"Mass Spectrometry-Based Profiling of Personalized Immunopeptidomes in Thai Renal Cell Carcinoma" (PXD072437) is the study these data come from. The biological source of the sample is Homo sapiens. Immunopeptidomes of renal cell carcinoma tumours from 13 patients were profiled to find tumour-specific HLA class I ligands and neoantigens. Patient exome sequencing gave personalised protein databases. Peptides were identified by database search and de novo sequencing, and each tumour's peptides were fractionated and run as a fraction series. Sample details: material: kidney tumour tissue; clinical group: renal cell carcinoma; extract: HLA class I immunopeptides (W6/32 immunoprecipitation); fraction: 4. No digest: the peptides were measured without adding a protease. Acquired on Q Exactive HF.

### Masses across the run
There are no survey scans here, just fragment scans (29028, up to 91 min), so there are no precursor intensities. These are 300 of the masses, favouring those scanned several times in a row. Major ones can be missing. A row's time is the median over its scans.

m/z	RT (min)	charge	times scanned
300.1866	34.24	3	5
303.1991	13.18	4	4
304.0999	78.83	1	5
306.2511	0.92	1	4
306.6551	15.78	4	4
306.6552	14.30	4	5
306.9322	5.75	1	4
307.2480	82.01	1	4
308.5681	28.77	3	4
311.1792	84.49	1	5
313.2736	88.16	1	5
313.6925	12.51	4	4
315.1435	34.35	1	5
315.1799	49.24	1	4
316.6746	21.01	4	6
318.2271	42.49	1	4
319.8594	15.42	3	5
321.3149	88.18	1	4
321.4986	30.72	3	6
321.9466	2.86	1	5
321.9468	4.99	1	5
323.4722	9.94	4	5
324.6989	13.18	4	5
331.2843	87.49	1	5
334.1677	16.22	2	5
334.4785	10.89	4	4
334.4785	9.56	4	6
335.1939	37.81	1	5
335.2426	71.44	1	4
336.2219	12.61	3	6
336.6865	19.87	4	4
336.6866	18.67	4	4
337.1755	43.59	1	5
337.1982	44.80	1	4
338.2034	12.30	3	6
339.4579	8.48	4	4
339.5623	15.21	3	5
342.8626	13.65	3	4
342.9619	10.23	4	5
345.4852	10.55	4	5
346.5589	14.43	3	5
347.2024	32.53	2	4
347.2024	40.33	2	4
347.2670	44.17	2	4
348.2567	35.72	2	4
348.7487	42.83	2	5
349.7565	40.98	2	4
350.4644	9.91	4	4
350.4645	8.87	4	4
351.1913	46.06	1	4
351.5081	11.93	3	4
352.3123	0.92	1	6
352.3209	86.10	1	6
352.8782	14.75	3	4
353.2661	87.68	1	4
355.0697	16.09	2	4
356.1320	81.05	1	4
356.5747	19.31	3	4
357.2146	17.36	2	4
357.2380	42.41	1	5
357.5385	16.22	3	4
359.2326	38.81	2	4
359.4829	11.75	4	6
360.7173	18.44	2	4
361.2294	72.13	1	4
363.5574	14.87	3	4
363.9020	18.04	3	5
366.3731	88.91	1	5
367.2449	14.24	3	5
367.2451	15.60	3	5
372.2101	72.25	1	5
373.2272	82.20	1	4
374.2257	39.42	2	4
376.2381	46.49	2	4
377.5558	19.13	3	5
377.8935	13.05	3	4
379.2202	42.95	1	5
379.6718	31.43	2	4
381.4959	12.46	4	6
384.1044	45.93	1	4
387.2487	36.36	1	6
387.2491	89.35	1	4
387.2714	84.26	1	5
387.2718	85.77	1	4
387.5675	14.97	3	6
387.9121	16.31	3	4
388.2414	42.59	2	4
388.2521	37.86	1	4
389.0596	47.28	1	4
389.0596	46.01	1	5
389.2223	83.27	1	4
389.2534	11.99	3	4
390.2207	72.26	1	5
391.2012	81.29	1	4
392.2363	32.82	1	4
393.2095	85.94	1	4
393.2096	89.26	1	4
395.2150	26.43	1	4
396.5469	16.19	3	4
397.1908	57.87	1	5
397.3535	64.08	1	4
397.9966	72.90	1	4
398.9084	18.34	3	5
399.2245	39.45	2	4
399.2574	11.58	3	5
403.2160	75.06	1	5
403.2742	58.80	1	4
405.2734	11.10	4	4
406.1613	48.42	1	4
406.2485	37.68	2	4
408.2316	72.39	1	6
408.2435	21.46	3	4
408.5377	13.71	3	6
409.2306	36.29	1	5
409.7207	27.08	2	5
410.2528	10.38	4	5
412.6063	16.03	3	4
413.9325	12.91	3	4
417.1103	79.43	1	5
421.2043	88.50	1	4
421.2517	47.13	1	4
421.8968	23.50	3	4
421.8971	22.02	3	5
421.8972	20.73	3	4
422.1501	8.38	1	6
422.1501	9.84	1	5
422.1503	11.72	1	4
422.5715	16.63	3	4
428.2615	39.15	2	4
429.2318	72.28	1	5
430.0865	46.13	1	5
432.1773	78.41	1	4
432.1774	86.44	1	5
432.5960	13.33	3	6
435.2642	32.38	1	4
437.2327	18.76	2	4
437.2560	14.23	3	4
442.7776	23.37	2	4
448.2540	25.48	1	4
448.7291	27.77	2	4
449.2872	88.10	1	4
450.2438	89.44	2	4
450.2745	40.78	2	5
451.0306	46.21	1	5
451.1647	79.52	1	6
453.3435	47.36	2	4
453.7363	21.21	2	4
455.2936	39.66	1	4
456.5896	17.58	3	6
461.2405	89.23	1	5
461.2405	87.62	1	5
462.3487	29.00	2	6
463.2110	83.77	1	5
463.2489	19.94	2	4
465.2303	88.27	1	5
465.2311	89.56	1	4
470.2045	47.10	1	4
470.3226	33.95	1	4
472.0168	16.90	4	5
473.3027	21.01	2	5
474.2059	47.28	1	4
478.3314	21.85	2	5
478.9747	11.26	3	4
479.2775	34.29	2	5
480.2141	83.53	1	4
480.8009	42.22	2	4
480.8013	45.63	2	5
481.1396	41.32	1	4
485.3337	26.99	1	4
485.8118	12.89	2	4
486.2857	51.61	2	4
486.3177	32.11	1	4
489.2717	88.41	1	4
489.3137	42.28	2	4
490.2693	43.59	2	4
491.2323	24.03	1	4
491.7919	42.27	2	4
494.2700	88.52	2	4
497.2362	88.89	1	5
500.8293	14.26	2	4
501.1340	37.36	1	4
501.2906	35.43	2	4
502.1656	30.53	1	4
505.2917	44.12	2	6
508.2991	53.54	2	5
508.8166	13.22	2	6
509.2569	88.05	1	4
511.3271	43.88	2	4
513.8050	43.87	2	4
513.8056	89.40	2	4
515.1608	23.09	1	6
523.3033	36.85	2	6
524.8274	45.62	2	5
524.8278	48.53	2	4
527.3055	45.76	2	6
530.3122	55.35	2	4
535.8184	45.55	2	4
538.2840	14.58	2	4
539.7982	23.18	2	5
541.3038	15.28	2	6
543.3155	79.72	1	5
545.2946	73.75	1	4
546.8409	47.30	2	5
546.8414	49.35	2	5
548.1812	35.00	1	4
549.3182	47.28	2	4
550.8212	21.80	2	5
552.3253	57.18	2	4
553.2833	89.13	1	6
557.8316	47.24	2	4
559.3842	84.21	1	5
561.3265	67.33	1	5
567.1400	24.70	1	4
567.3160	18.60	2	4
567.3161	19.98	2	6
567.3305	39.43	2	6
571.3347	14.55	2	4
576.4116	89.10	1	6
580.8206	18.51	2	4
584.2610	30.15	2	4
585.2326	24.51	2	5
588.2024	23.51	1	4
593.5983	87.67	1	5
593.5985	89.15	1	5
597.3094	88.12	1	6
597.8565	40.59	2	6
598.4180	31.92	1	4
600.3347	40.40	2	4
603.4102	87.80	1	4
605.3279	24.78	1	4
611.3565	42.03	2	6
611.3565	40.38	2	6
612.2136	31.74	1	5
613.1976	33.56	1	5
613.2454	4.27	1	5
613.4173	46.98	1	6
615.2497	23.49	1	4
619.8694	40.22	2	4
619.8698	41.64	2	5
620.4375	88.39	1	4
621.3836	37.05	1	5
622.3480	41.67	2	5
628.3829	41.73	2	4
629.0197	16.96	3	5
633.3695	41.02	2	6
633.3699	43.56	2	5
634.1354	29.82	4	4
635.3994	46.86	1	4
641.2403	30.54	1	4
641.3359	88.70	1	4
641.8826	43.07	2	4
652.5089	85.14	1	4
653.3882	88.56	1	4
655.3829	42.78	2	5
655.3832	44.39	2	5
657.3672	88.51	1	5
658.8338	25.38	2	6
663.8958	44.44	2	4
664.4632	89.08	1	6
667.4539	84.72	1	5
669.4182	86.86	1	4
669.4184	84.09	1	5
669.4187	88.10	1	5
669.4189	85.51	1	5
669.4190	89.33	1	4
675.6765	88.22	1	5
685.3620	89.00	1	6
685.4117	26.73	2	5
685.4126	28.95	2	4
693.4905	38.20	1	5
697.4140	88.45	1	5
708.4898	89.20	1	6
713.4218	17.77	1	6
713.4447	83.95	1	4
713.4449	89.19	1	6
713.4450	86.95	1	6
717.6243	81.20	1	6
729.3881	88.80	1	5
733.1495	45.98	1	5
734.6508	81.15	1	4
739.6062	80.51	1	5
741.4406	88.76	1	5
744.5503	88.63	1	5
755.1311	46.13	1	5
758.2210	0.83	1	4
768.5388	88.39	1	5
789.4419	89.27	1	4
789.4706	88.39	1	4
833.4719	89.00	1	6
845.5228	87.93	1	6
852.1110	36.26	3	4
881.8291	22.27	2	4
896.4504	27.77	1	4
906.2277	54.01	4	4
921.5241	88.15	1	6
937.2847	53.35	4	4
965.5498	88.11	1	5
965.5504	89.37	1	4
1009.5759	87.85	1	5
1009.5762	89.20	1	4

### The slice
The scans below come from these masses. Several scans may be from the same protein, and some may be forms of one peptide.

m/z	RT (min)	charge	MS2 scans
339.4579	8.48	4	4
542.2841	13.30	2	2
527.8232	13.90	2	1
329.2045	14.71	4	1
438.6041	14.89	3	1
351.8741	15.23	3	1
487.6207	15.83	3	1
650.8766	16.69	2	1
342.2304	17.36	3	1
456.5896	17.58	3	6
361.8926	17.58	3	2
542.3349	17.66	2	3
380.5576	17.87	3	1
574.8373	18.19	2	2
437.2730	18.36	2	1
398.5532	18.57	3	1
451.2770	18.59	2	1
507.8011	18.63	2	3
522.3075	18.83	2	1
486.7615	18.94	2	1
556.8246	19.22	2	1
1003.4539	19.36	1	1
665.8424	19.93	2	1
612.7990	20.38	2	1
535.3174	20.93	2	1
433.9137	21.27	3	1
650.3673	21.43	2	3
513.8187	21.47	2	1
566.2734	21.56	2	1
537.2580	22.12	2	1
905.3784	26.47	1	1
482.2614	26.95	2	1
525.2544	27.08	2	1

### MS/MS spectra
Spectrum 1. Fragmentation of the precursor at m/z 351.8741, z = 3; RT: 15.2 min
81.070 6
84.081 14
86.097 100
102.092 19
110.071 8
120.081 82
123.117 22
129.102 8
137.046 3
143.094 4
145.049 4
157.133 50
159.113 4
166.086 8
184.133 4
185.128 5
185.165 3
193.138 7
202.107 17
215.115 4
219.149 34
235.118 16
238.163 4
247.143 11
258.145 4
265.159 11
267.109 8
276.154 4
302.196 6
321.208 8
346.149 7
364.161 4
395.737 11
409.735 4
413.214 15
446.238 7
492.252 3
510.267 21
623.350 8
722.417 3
Fragment ions:
84.081  imm(K-NH3)
86.097  imm(L/I)
110.071  imm(H)
120.081  imm(F)
129.102  y1-H2O
157.133  a2
185.128  b2
219.149  int. FV-CO
235.118  int. PH
247.143  int. FV
258.145  y2-H2O
267.109  int. HE
276.154  y2
346.149  int. PHE-H2O
364.161  int. PHE
413.214  y3
492.252  y4-H2O
510.267  y4
623.350  y5
722.417  y6
Match: AIFVLPHEK
Match probability: 99%

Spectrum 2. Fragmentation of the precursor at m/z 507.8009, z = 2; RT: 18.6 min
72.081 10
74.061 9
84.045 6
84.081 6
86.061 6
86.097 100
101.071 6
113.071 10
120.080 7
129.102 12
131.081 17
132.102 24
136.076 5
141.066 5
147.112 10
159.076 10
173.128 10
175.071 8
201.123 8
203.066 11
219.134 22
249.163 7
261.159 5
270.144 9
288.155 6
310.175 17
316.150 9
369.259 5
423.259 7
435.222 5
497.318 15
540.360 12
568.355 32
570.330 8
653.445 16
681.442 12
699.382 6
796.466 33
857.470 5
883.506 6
Fragment ions:
72.081  imm(V)
84.045  imm(Q-NH3)
86.097  imm(L/I)
101.071  imm(Q)
132.102  y1
175.071  int. DS-CO
201.123  y2-H2O
203.066  int. DS
219.134  y2
249.163  b4^2
316.150  y3-H2O
369.259  b3
497.318  b4
540.360  a5
568.355  b5
653.445  a6
681.442  b6
796.466  b7
883.506  b8
Match: RVLQAIDSI
Match probability: 99%

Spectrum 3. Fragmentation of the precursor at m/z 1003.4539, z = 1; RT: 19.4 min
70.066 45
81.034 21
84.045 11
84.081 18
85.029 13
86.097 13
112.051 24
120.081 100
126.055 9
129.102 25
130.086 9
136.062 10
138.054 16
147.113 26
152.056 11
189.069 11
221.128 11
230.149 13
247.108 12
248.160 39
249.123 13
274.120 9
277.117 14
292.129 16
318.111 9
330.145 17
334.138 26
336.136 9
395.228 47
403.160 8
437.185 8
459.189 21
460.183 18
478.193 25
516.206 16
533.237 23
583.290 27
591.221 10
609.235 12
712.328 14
Fragment ions:
84.045  imm(E-H2O)
84.081  imm(K-NH3)
120.081  imm(F)
129.102  y1-H2O
147.113  y1
189.069  int. GM
221.128  int. FT-CO
230.149  y2-H2O
248.160  y2
249.123  int. FT
277.117  int. FE
292.129  b3
318.111  int. EGM
334.138  int. GFE
336.136  int. GMF
395.228  y3
403.160  b4-H2O
437.185  int. GMFT
460.183  b5-H2O
478.193  b5
583.290  y5
591.221  b6-H2O
609.235  b6
712.328  y6
Match: SGFEGMFTK
Match probability: 99%

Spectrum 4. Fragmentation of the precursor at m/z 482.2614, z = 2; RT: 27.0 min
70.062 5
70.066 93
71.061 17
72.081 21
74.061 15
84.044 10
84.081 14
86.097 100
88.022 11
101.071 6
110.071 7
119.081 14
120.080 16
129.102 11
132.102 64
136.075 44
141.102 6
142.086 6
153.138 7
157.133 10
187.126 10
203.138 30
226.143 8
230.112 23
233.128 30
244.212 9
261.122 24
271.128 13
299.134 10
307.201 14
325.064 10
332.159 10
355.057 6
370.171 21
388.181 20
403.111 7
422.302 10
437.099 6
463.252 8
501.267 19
Fragment ions:
70.066  imm(P)
74.061  a1
84.044  imm(Q-NH3)
86.097  imm(L/I)
101.071  imm(Q)
132.102  y1
136.075  imm(Y)
203.138  y2
230.112  b2
233.128  int. PY-CO
261.122  int. PY
299.134  b3-H2O
332.159  int. PYA
370.171  b4-H2O
388.181  b4
463.252  y4
501.267  b5
Match: TQSAIPYAL
Match probability: 99%

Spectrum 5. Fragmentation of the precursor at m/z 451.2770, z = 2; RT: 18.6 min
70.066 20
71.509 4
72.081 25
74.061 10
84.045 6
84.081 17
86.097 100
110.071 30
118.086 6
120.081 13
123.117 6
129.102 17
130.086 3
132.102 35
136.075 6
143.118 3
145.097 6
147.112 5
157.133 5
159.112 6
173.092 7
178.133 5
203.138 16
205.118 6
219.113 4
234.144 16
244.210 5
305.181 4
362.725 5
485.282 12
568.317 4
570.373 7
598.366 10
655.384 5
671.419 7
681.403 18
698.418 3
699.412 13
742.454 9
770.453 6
Fragment ions:
74.061  imm(T)
86.097  imm(L/I)
132.102  y1
145.097  int. TA-CO
173.092  int. TA
203.138  y2
485.282  b5
570.373  a6
598.366  b6
671.419  a7
681.403  b7-H2O
699.412  b7
742.454  a8
770.453  b8
Match: GRISALTAL
Match probability: 95%

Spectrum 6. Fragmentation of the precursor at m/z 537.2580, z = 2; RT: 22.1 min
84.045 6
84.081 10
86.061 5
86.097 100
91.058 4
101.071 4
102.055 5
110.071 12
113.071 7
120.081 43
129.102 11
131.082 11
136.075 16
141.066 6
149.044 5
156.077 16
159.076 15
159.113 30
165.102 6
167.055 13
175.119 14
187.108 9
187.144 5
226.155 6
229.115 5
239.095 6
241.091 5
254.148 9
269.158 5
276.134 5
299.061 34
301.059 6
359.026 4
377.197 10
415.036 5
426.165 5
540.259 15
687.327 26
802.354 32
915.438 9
Fragment ions:
86.097  imm(L/I)
120.081  imm(F)
131.082  a2
136.075  imm(Y)
141.066  b2-H2O
159.076  b2
175.119  y1
254.148  b3-H2O
377.197  y3
426.165  int. DFY
540.259  y4
687.327  y5
802.354  y6
915.438  y7
Match: GTLDFYMAR
Match probability: 99%

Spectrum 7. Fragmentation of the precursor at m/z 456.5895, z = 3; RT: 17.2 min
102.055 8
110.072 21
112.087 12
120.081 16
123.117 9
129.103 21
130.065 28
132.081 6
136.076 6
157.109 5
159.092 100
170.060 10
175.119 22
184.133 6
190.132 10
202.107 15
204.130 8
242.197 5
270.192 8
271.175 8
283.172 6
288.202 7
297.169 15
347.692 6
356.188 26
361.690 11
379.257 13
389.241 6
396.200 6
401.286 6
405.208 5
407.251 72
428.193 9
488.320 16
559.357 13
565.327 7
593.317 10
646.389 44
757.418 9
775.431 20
Fragment ions:
102.055  imm(E)
110.072  imm(H)
112.087  imm(R-NH3)
157.109  y1-H2O
159.092  imm(W)
175.119  y1
204.130  b3^2
242.197  a2
270.192  b2
271.175  y2-NH3
288.202  y2
297.169  b4^2
361.690  b5^2
379.257  a3
389.241  b3-H2O
396.200  b6-H2O^2
401.286  y3
405.208  b6^2
407.251  b3
488.320  y4
559.357  y5
646.389  y6
757.418  y7-H2O
775.431  y7
Match: RIHWESASLLR
Match probability: 99%

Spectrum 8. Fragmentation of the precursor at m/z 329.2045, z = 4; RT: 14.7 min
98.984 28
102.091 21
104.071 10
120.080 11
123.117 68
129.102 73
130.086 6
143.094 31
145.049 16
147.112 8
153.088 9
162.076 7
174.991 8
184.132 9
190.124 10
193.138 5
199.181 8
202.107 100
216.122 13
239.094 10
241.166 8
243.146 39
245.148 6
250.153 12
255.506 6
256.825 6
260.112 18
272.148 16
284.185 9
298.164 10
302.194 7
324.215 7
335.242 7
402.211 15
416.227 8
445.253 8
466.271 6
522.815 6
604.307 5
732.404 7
Fragment ions:
120.080  imm(F)
129.102  a2
130.086  y1-NH3
147.112  y1
466.271  y7^2
522.815  y8^2
604.307  y4
732.404  y5
Match: GVIIAKKYFFK
Match probability: 99%

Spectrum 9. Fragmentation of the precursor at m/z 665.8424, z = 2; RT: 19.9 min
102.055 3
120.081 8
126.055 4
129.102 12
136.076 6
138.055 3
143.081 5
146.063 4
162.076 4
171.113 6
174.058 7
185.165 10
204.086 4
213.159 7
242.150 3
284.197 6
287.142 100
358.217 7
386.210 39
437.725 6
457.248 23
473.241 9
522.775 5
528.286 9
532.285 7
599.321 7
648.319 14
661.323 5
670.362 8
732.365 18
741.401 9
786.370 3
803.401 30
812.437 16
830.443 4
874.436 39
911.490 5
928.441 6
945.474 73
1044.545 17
Fragment ions:
102.055  imm(E)
143.081  int. AA
146.063  a1
171.113  int. VA
174.058  b1
185.165  int. LV-CO
213.159  int. LV
242.150  int. VAA
284.197  int. LVA
287.142  b2
358.217  a3
386.210  b3
437.725  y8^2
457.248  b4
473.241  y9^2
522.775  y10^2
528.286  b5
532.285  y4
599.321  b6
661.323  y5
670.362  b7
732.365  y6
786.370  y7-NH3
803.401  y7
874.436  y8
928.441  y9-NH3
945.474  y9
1044.545  y10
Match: [Acetyl]-MLVAAAAERNKD
Match probability: 99%

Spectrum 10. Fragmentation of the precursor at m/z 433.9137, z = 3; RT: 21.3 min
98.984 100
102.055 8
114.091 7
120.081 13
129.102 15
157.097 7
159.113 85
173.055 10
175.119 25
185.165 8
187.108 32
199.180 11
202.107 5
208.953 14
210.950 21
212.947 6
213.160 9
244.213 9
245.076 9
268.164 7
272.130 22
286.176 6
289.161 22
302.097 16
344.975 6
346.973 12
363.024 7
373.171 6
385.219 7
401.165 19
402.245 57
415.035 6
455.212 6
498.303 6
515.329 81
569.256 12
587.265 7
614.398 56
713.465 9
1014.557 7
Fragment ions:
102.055  imm(E)
129.102  int. VG-CO
157.097  int. VG
159.113  a2
173.055  int. GD
175.119  y1
185.165  int. VL-CO
187.108  b2
213.160  int. VL
245.076  int. DE
268.164  b3-H2O
286.176  b3
289.161  y2
302.097  int. GDE
385.219  y3-NH3
401.165  int. VGDE
402.245  y3
498.303  y4-NH3
515.329  y4
569.256  b6-H2O
587.265  b6
614.398  y5
713.465  y6
1014.557  y9
Match: SVVGDEVVLINR
Match probability: 99%

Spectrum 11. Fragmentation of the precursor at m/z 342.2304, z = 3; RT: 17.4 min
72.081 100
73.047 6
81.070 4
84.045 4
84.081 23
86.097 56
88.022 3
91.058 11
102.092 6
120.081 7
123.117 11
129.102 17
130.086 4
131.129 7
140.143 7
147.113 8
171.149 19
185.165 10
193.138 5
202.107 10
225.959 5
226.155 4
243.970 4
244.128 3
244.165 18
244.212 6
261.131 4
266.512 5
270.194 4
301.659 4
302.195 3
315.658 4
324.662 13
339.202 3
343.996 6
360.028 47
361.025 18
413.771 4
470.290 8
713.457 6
Fragment ions:
72.081  imm(V)
84.081  imm(K-NH3)
86.097  imm(L/I)
129.102  y1-H2O
130.086  y1-NH3
147.113  y1
171.149  a2
226.155  y2-H2O
244.128  int. DK
244.165  y2
413.771  y7^2
713.457  y6
Match: VVLDKLLPK
Match probability: 98%

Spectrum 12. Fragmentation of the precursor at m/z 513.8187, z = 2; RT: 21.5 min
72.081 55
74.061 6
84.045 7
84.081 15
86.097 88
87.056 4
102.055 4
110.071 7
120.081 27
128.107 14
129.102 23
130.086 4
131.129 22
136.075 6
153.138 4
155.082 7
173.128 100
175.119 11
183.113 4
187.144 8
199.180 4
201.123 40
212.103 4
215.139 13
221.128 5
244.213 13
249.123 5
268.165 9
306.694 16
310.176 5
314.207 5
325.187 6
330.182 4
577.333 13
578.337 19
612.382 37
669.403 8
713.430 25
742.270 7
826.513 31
Fragment ions:
74.061  imm(T)
86.097  imm(L/I)
87.056  imm(N)
173.128  a2
175.119  y1
183.113  b2-H2O
187.144  int. IT-CO
201.123  b2
212.103  int. PN
215.139  int. IT
306.694  y5^2
314.207  b3
325.187  int. PNI
612.382  y5
713.430  y6
826.513  y7
Match: SIITPNILR
Match probability: 95%

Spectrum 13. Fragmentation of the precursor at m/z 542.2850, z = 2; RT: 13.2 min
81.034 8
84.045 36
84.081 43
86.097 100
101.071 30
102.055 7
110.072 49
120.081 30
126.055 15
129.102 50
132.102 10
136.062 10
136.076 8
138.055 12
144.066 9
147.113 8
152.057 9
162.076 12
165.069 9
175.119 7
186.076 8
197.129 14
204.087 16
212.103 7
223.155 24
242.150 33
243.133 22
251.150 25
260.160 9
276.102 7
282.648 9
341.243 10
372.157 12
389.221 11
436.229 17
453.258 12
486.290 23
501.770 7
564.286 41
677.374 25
Fragment ions:
84.045  imm(Q-NH3)
86.097  imm(L/I)
101.071  imm(Q)
110.072  imm(H)
132.102  y1
223.155  a2
242.150  y2-H2O
243.133  y2-NH3
251.150  b2
260.160  y2
276.102  int. M[Oxidation]Q
282.648  b5^2
436.229  b4
564.286  b5
677.374  b6
Match: HINAQIM[Oxidation]QL
Match probability: 99%

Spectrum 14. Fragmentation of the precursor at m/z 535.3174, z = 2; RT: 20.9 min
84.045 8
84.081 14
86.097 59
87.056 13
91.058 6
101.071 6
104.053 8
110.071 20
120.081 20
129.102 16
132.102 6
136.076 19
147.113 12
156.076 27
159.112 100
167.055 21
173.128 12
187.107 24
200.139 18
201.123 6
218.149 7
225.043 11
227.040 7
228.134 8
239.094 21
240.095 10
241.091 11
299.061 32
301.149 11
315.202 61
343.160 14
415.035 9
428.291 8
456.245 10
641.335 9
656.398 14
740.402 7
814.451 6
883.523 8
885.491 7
Fragment ions:
84.081  imm(K-NH3)
86.097  imm(L/I)
87.056  imm(N)
129.102  y1-H2O
147.113  y1
159.112  a2
187.107  b2
200.139  y2-H2O
201.123  y2-NH3
218.149  y2
228.134  int. NI
301.149  b3
315.202  y3
343.160  int. NID
456.245  int. NIDI
656.398  y6
883.523  y8
Match: SVNIDILPAK
Match probability: 99%

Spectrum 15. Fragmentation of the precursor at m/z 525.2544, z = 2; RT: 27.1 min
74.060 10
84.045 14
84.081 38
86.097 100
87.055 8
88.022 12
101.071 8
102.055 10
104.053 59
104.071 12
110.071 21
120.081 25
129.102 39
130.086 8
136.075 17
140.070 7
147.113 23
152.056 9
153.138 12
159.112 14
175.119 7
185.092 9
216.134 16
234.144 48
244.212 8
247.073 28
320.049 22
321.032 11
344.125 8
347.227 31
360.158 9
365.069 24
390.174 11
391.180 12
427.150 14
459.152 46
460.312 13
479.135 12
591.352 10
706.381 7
Fragment ions:
74.060  imm(T)
84.045  a1
84.081  imm(K-NH3)
86.097  imm(L/I)
101.071  imm(Q)
104.053  imm(M)
129.102  y1-H2O
130.086  y1-NH3
147.113  y1
185.092  a2
216.134  y2-H2O
234.144  y2
247.073  int. MD
344.125  b3
347.227  y3
360.158  int. DMI
459.152  b4
460.312  y4
591.352  y5
706.381  y6
Match: [Gln->pyro-Glu]-QTMDMIISK
Match probability: 99%

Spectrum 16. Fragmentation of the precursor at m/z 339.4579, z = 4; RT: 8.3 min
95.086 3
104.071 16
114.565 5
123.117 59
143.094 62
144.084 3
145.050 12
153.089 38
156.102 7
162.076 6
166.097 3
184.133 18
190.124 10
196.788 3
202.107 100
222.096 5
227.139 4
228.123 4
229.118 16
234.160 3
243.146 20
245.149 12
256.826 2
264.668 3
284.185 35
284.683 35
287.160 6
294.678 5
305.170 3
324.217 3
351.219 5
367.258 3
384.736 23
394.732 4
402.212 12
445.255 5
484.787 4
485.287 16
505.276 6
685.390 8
Fragment ions: -
Match: unidentified

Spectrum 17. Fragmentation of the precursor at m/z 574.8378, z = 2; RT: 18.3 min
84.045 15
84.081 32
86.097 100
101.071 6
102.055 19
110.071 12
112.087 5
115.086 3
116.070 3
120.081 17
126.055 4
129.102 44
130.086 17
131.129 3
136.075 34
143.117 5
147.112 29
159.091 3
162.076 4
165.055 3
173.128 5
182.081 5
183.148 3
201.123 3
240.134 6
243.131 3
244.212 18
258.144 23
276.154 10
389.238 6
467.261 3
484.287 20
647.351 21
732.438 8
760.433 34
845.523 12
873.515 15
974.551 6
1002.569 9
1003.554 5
Fragment ions:
84.045  imm(E-H2O)
84.081  imm(K-NH3)
86.097  imm(L/I)
102.055  imm(E)
112.087  imm(R-NH3)
129.102  y1-H2O
130.086  y1-NH3
136.075  imm(Y)
147.112  y1
243.131  int. LE
258.144  y2-H2O
276.154  y2
389.238  y3
467.261  b4-NH3
484.287  b4
647.351  b5
732.438  a6
760.433  b6
845.523  a7
873.515  b7
974.551  y8-H2O
1002.569  b8
Match: RIVDYLLEK
Match probability: 99%

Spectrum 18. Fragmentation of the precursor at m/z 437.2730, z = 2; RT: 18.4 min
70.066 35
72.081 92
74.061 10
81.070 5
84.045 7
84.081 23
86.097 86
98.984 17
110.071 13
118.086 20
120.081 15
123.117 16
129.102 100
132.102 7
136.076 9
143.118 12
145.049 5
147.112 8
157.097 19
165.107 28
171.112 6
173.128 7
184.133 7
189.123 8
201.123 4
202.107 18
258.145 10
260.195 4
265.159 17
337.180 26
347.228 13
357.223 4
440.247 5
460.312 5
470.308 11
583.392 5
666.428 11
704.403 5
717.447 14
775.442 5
Fragment ions:
72.081  imm(V)
84.081  imm(K-NH3)
86.097  imm(L/I)
129.102  a2
143.118  int. GL-CO
147.112  y1
157.097  b2
171.112  int. GL
173.128  int. IS-CO
201.123  int. IS
258.145  int. SGL
260.195  y2
347.228  y3
460.312  y4
717.447  y7
Match: GVSGLISLK
Match probability: 99%

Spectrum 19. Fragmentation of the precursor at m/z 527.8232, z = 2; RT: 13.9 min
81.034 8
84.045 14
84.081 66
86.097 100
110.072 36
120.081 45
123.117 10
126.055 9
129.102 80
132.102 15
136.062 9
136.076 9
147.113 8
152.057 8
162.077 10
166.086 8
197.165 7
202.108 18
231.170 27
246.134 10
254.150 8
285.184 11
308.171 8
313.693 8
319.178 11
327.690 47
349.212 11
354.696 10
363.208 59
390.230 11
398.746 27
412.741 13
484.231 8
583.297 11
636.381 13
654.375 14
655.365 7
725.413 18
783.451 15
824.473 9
Fragment ions:
84.045  imm(Q-NH3)
84.081  imm(K-NH3)
86.097  imm(L/I)
110.072  imm(H)
120.081  imm(F)
132.102  y1
231.170  y2
308.171  int. HAV
319.178  b5-NH3^2
327.690  b5^2
354.696  b6-NH3^2
363.208  b6^2
412.741  b7^2
484.231  int. FQHA
654.375  b5
725.413  b6
824.473  b7
Match: KIFQHAVVI
Match probability: 50%
Other possibilities: something unlisted (confidence 50%)

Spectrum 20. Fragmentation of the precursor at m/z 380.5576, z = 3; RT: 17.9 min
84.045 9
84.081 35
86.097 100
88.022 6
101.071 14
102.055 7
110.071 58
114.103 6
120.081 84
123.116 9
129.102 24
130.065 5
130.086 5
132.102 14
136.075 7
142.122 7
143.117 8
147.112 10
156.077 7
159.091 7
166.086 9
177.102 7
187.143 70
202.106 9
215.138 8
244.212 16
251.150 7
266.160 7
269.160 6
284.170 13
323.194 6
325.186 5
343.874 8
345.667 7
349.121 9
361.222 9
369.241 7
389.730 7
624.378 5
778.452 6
Fragment ions:
84.081  imm(K-NH3)
86.097  imm(L/I)
110.071  imm(H)
120.081  imm(F)
129.102  y1-H2O
130.086  y1-NH3
147.112  y1
187.143  a2
215.138  b2
251.150  int. LH
266.160  y2-H2O
284.170  y2
325.186  int. PNL
361.222  y6^2
389.730  y7^2
624.378  y5
778.452  y7
Match: TIFGPNLLHK
Match probability: 99%

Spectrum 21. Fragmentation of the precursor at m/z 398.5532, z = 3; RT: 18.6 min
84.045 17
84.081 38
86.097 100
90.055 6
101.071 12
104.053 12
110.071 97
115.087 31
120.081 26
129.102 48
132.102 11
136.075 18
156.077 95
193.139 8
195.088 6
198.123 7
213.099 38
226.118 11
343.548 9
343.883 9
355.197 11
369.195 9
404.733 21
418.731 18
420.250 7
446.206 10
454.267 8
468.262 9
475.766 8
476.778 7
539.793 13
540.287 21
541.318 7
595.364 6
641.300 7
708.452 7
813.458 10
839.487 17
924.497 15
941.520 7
Fragment ions:
84.045  imm(E-H2O)
86.097  imm(L/I)
101.071  imm(Q)
104.053  imm(M)
110.071  imm(H)
156.077  y1
195.088  y2-H2O
198.123  a2
213.099  y2
226.118  b2
369.195  b6-H2O^2
420.250  y7^2
475.766  y8-H2O^2
539.793  y9-H2O^2
540.287  y9-NH3^2
595.364  y5
708.452  y6
839.487  y7
Match: PQEMLRLLGH
Match probability: 99%

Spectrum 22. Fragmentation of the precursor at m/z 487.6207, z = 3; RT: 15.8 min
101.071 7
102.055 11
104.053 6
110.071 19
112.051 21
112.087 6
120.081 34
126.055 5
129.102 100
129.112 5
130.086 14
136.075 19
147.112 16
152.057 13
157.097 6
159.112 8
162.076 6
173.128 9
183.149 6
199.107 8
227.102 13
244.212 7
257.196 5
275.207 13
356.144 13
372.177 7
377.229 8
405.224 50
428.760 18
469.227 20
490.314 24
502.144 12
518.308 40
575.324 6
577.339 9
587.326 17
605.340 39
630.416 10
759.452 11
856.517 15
Fragment ions:
102.055  imm(E)
112.087  imm(R-NH3)
120.081  imm(F)
129.102  y1-H2O
129.112  a1
130.086  y1-NH3
147.112  y1
199.107  int. PE-CO
227.102  int. PE
257.196  y2-H2O
275.207  y2
356.144  int. PEE
372.177  int. EEL
377.229  a3
405.224  b3
428.760  y7^2
469.227  int. PEEL
490.314  a4
518.308  b4
587.326  b5-H2O
605.340  b5
630.416  y5
856.517  y7
Match: RTFISPEELIKK
Match probability: 99%

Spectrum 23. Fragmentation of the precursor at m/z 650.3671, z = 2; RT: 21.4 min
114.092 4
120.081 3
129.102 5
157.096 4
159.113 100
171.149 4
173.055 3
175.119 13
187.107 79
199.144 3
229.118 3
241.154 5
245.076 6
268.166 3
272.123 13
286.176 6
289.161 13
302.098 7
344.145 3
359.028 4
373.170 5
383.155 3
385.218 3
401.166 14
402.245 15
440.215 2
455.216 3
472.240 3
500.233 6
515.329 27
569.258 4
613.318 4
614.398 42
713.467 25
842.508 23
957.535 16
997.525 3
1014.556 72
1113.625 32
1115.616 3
The same neutral mass as scan 10, at another charge and at about the same time. Recurring here: scan 10's b3, y1, y2, y3, y4, y5, y6 and y9.
Fragment ions:
129.102  int. VG-CO
157.096  int. VG
159.113  a2
171.149  int. VV-CO
173.055  int. GD
175.119  y1
187.107  b2
199.144  int. VV
229.118  int. EV
245.076  int. DE
268.166  b3-H2O
272.123  int. VGD
286.176  b3
289.161  y2
302.098  int. GDE
344.145  int. DEV
385.218  y3-NH3
401.166  int. VGDE
402.245  y3
440.215  b5-H2O
515.329  y4
569.258  b6-H2O
614.398  y5
713.467  y6
842.508  y7
957.535  y8
997.525  y9-NH3
1014.556  y9
1113.625  y10
Match: SVVGDEVVLINR
Match probability: 99%

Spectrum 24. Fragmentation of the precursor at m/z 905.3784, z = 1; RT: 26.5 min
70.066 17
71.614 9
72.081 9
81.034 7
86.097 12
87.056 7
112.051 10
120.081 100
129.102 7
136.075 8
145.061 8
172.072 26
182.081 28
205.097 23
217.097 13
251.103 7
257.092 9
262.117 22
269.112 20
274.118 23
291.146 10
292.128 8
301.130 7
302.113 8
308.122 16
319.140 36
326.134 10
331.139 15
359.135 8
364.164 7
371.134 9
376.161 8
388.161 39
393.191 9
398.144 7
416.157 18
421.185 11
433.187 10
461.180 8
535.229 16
Fragment ions:
87.056  a1
120.081  imm(F)
136.075  imm(Y)
145.061  int. GS
172.072  b2
182.081  y1
205.097  int. GF
251.103  y2-H2O
262.117  int. GFG
269.112  y2
274.118  int. FGS-H2O
291.146  a3
292.128  int. FGS
308.122  y3-H2O
319.140  b3
326.134  y3
359.135  b4-NH3
376.161  b4
416.157  b5-NH3
433.187  b5
Match: NGFGGFGSY
Match probability: 99%

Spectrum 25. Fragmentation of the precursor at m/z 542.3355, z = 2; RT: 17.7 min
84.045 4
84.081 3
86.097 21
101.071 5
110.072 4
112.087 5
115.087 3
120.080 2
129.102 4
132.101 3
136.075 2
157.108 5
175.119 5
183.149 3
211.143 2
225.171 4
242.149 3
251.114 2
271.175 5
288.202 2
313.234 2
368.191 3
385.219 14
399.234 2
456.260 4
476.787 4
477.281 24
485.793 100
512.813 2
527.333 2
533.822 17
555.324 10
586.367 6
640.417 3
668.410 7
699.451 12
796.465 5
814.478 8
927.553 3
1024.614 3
Fragment ions: -
Match: not identified

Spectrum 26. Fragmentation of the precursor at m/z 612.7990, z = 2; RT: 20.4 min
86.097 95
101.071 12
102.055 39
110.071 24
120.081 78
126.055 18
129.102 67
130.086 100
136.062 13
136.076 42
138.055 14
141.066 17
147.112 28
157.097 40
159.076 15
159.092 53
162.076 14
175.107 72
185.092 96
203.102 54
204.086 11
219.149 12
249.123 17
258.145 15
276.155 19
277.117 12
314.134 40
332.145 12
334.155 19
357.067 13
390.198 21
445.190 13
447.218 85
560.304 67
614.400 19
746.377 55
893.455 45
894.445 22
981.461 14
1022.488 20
Fragment ions:
86.097  imm(L/I)
102.055  imm(E)
120.081  imm(F)
129.102  y1-H2O
130.086  y1-NH3
147.112  y1
159.092  imm(W)
175.107  a2
185.092  b2-H2O
203.102  b2
249.123  int. EF-CO
258.145  y2-H2O
276.155  y2
277.117  int. EF
314.134  b3-H2O
332.145  b3
334.155  int. FW
390.198  y3
447.218  y4
560.304  y5
746.377  y6
893.455  y7
1022.488  y8
Match: TTEFWLGNEK
Match probability: 99%

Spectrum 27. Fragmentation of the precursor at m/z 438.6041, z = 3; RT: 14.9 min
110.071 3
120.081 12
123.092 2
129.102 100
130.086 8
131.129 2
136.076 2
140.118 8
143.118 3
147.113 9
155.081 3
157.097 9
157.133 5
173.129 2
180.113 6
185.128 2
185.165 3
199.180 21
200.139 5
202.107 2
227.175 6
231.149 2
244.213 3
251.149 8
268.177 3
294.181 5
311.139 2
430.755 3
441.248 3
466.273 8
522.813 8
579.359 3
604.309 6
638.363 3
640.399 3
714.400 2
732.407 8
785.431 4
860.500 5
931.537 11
The same neutral mass as scan 8, in a different charge state and at about the same time. The peaks in common include that scan's y1, y4, y5, y7^2 and y8^2.
Fragment ions:
120.081  imm(F)
129.102  a2
130.086  y1-NH3
136.076  imm(Y)
147.113  y1
157.097  b2
157.133  int. IA-CO
185.128  int. IA
199.180  int. II-CO
200.139  int. AK
227.175  int. II
294.181  y2
311.139  int. YF
430.755  y6^2
441.248  y3
466.273  y7^2
522.813  y8^2
579.359  y9^2
604.309  y4
732.407  y5
860.500  y6
931.537  y7
Match: GVIIAKKYFFK
Match probability: 99%

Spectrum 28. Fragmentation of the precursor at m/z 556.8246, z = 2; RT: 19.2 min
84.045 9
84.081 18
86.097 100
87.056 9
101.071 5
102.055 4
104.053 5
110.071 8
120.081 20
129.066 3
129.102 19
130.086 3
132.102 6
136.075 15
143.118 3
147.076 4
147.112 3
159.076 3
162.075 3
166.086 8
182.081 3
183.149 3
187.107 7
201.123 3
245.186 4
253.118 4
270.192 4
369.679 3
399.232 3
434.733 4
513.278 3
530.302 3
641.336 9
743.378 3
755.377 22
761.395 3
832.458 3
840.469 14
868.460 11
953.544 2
Fragment ions:
84.045  imm(E-H2O)
86.097  imm(L/I)
87.056  imm(N)
101.071  imm(Q)
102.055  imm(E)
132.102  y1
245.186  y2
270.192  b2
369.679  b6-NH3^2
399.232  b3
434.733  b7^2
513.278  b4
641.336  b5
755.377  b6
840.469  a7
868.460  b7
Match: RLENQNLLI
Match probability: 99%

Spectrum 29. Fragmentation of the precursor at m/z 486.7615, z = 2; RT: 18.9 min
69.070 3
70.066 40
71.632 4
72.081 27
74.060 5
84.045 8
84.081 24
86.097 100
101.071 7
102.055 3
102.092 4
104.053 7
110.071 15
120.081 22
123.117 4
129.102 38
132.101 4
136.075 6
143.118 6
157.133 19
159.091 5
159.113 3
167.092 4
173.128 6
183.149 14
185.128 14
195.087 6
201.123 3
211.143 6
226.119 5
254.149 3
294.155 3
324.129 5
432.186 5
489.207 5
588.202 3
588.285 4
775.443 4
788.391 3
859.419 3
Fragment ions:
72.081  imm(V)
84.045  imm(E-H2O)
86.097  imm(L/I)
102.055  imm(E)
110.071  imm(H)
120.081  imm(F)
157.133  a2
167.092  int. GH-CO
173.128  int. SL-CO
185.128  b2
195.087  int. GH
201.123  int. SL
254.149  b3-H2O
294.155  int. VGH
324.129  int. GHE
432.186  y3
489.207  y4
788.391  y7
Match: IASLVGHEF
Match probability: 99%

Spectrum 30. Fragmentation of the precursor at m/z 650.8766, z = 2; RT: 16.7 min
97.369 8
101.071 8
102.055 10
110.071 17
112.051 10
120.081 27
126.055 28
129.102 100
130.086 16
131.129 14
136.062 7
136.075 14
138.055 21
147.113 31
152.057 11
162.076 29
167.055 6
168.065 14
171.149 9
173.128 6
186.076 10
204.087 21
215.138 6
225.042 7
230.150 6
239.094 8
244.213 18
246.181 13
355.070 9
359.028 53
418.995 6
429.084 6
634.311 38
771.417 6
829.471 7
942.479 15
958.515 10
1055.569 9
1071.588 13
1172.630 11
Fragment ions:
102.055  imm(E)
129.102  y1-H2O
130.086  y1-NH3
147.113  y1
230.150  b2
246.181  y2
771.417  b7
829.471  y8
942.479  b9
958.515  y9
1055.569  b10
1071.588  y10
1172.630  y11
Match: KTLEEAVGNIVK
Match probability: 99%

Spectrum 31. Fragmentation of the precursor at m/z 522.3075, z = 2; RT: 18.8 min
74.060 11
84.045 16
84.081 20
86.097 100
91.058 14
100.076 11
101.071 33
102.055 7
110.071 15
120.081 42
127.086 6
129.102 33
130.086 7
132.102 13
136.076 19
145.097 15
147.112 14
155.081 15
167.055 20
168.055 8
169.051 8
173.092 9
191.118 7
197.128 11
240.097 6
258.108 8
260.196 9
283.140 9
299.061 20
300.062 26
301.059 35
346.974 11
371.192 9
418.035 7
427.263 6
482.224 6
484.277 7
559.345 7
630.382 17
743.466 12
Fragment ions:
74.060  imm(T)
84.045  imm(Q-NH3)
84.081  imm(K-NH3)
86.097  imm(L/I)
101.071  imm(Q)
129.102  y1-H2O
130.086  y1-NH3
145.097  a2
147.112  y1
155.081  b2-H2O
173.092  b2
258.108  int. AAD
260.196  y2
283.140  b3-H2O
371.192  int. LAAD
427.263  y8-H2O^2
559.345  y5
630.382  y6
743.466  y7
Match: ATQLAADLLK
Match probability: 99%

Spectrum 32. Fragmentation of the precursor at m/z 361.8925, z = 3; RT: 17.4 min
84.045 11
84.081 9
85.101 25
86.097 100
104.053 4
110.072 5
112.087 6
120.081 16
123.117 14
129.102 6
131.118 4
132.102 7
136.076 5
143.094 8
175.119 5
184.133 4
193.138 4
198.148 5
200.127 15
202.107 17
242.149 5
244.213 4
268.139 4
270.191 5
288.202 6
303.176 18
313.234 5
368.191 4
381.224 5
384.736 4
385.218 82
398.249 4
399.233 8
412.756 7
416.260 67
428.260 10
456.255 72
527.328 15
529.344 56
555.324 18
Fragment ions:
84.045  imm(Q-NH3)
86.097  imm(L/I)
112.087  imm(R-NH3)
132.102  y1
242.149  int. LQ
270.191  b2
288.202  y2
368.191  b3-NH3
385.218  b3
398.249  y3-H2O
399.233  y3-NH3
416.260  y3
428.260  a4
456.255  b4
527.328  a5
529.344  y4
555.324  b5
Match: RLDAVLQRI
Match probability: 99%

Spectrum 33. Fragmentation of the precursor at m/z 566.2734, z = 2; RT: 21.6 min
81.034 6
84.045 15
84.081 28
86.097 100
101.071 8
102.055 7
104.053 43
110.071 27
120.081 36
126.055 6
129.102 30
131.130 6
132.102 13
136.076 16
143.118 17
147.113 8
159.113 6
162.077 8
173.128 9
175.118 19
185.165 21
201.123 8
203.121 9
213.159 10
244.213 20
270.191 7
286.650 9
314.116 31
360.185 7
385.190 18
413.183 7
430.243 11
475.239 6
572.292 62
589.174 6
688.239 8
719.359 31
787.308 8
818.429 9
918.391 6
Fragment ions:
84.045  a1
101.071  imm(Q)
104.053  imm(M)
110.071  imm(H)
120.081  imm(F)
136.076  imm(Y)
175.118  y1
286.650  y4^2
314.116  b3
360.185  y5^2
385.190  a4
413.183  b4
475.239  y3
572.292  y4
719.359  y5
818.429  y6
Match: [Gln->pyro-Glu]-QAMVFPYHR
Match probability: 98%

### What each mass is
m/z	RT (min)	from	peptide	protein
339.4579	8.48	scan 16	unknown	-
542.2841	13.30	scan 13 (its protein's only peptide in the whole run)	HINAQIM[Oxidation]QL	SOD2 (rests on one peptide)
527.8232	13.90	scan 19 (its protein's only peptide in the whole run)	KIFQHAVVI (uncertain)	FCGBP, if the peptide is right (rests on one peptide)
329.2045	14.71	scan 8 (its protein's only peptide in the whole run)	GVIIAKKYFFK	HAVCR1 (rests on one peptide)
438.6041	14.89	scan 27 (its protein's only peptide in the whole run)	GVIIAKKYFFK	HAVCR1 (rests on one peptide)
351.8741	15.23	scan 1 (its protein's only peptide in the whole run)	AIFVLPHEK	NISCH (rests on one peptide)
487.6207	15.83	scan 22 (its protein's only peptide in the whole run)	RTFISPEELIKK	RAPGEF1 (rests on one peptide)
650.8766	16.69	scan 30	KTLEEAVGNIVK	COPG1
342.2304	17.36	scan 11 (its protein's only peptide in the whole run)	VVLDKLLPK	SMARCA5 (rests on one peptide)
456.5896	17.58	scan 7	RIHWESASLLR	C3
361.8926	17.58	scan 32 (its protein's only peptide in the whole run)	RLDAVLQRI	PML (rests on one peptide)
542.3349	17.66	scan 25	unknown	-
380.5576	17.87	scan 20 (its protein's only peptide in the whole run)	TIFGPNLLHK	ARHGAP6 (rests on one peptide)
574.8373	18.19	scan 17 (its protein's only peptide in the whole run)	RIVDYLLEK	MYO10 (rests on one peptide)
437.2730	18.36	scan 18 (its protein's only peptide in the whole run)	GVSGLISLK	FMO2 (rests on one peptide)
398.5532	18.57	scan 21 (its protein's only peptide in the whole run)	PQEMLRLLGH	FDXR (rests on one peptide)
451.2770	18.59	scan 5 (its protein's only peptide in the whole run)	GRISALTAL	PRF1 (rests on one peptide)
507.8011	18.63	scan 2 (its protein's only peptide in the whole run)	RVLQAIDSI	DIP2A (or a close relative) (rests on one peptide)
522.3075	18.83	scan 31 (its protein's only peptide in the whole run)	ATQLAADLLK	CTNNAL1 (rests on one peptide)
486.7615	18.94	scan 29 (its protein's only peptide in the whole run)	IASLVGHEF	RILPL1 (rests on one peptide)
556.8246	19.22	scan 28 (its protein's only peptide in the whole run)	RLENQNLLI	GCC2 (rests on one peptide)
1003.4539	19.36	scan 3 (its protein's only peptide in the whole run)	SGFEGMFTK	RANBP2 (rests on one peptide)
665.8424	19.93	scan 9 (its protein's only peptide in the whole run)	[Acetyl]-MLVAAAAERNKD	METTL26 (rests on one peptide)
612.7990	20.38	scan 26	TTEFWLGNEK	FGG
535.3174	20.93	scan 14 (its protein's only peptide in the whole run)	SVNIDILPAK	NEK4 (rests on one peptide)
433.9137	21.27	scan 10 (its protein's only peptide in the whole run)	SVVGDEVVLINR	AKAP1 (rests on one peptide)
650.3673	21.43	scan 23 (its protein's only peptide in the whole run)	SVVGDEVVLINR	AKAP1 (rests on one peptide)
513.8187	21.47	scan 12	SIITPNILR	C3
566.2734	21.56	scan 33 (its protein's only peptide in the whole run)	[Gln->pyro-Glu]-QAMVFPYHR	NOTCH3 (rests on one peptide)
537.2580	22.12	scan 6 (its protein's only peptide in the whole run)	GTLDFYMAR	HMG20B (rests on one peptide)
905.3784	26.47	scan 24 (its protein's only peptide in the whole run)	NGFGGFGSY	HNRNPA0 (rests on one peptide)
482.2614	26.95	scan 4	TQSAIPYAL	FGG
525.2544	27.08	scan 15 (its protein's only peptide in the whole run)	[Gln->pyro-Glu]-QTMDMIISK	GPR89A (rests on one peptide)

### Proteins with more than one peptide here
- Scans 4 and 26: 2 peptides of Fibrinogen gamma chain (FGG, P02679). These scans cover residues 249-258 and 264-272 of its 453 residues.
- Scans 7 and 12: 2 peptides of Complement C3 (C3, P01024). These scans cover residues 27-35 and 1310-1320 of its 1663 residues.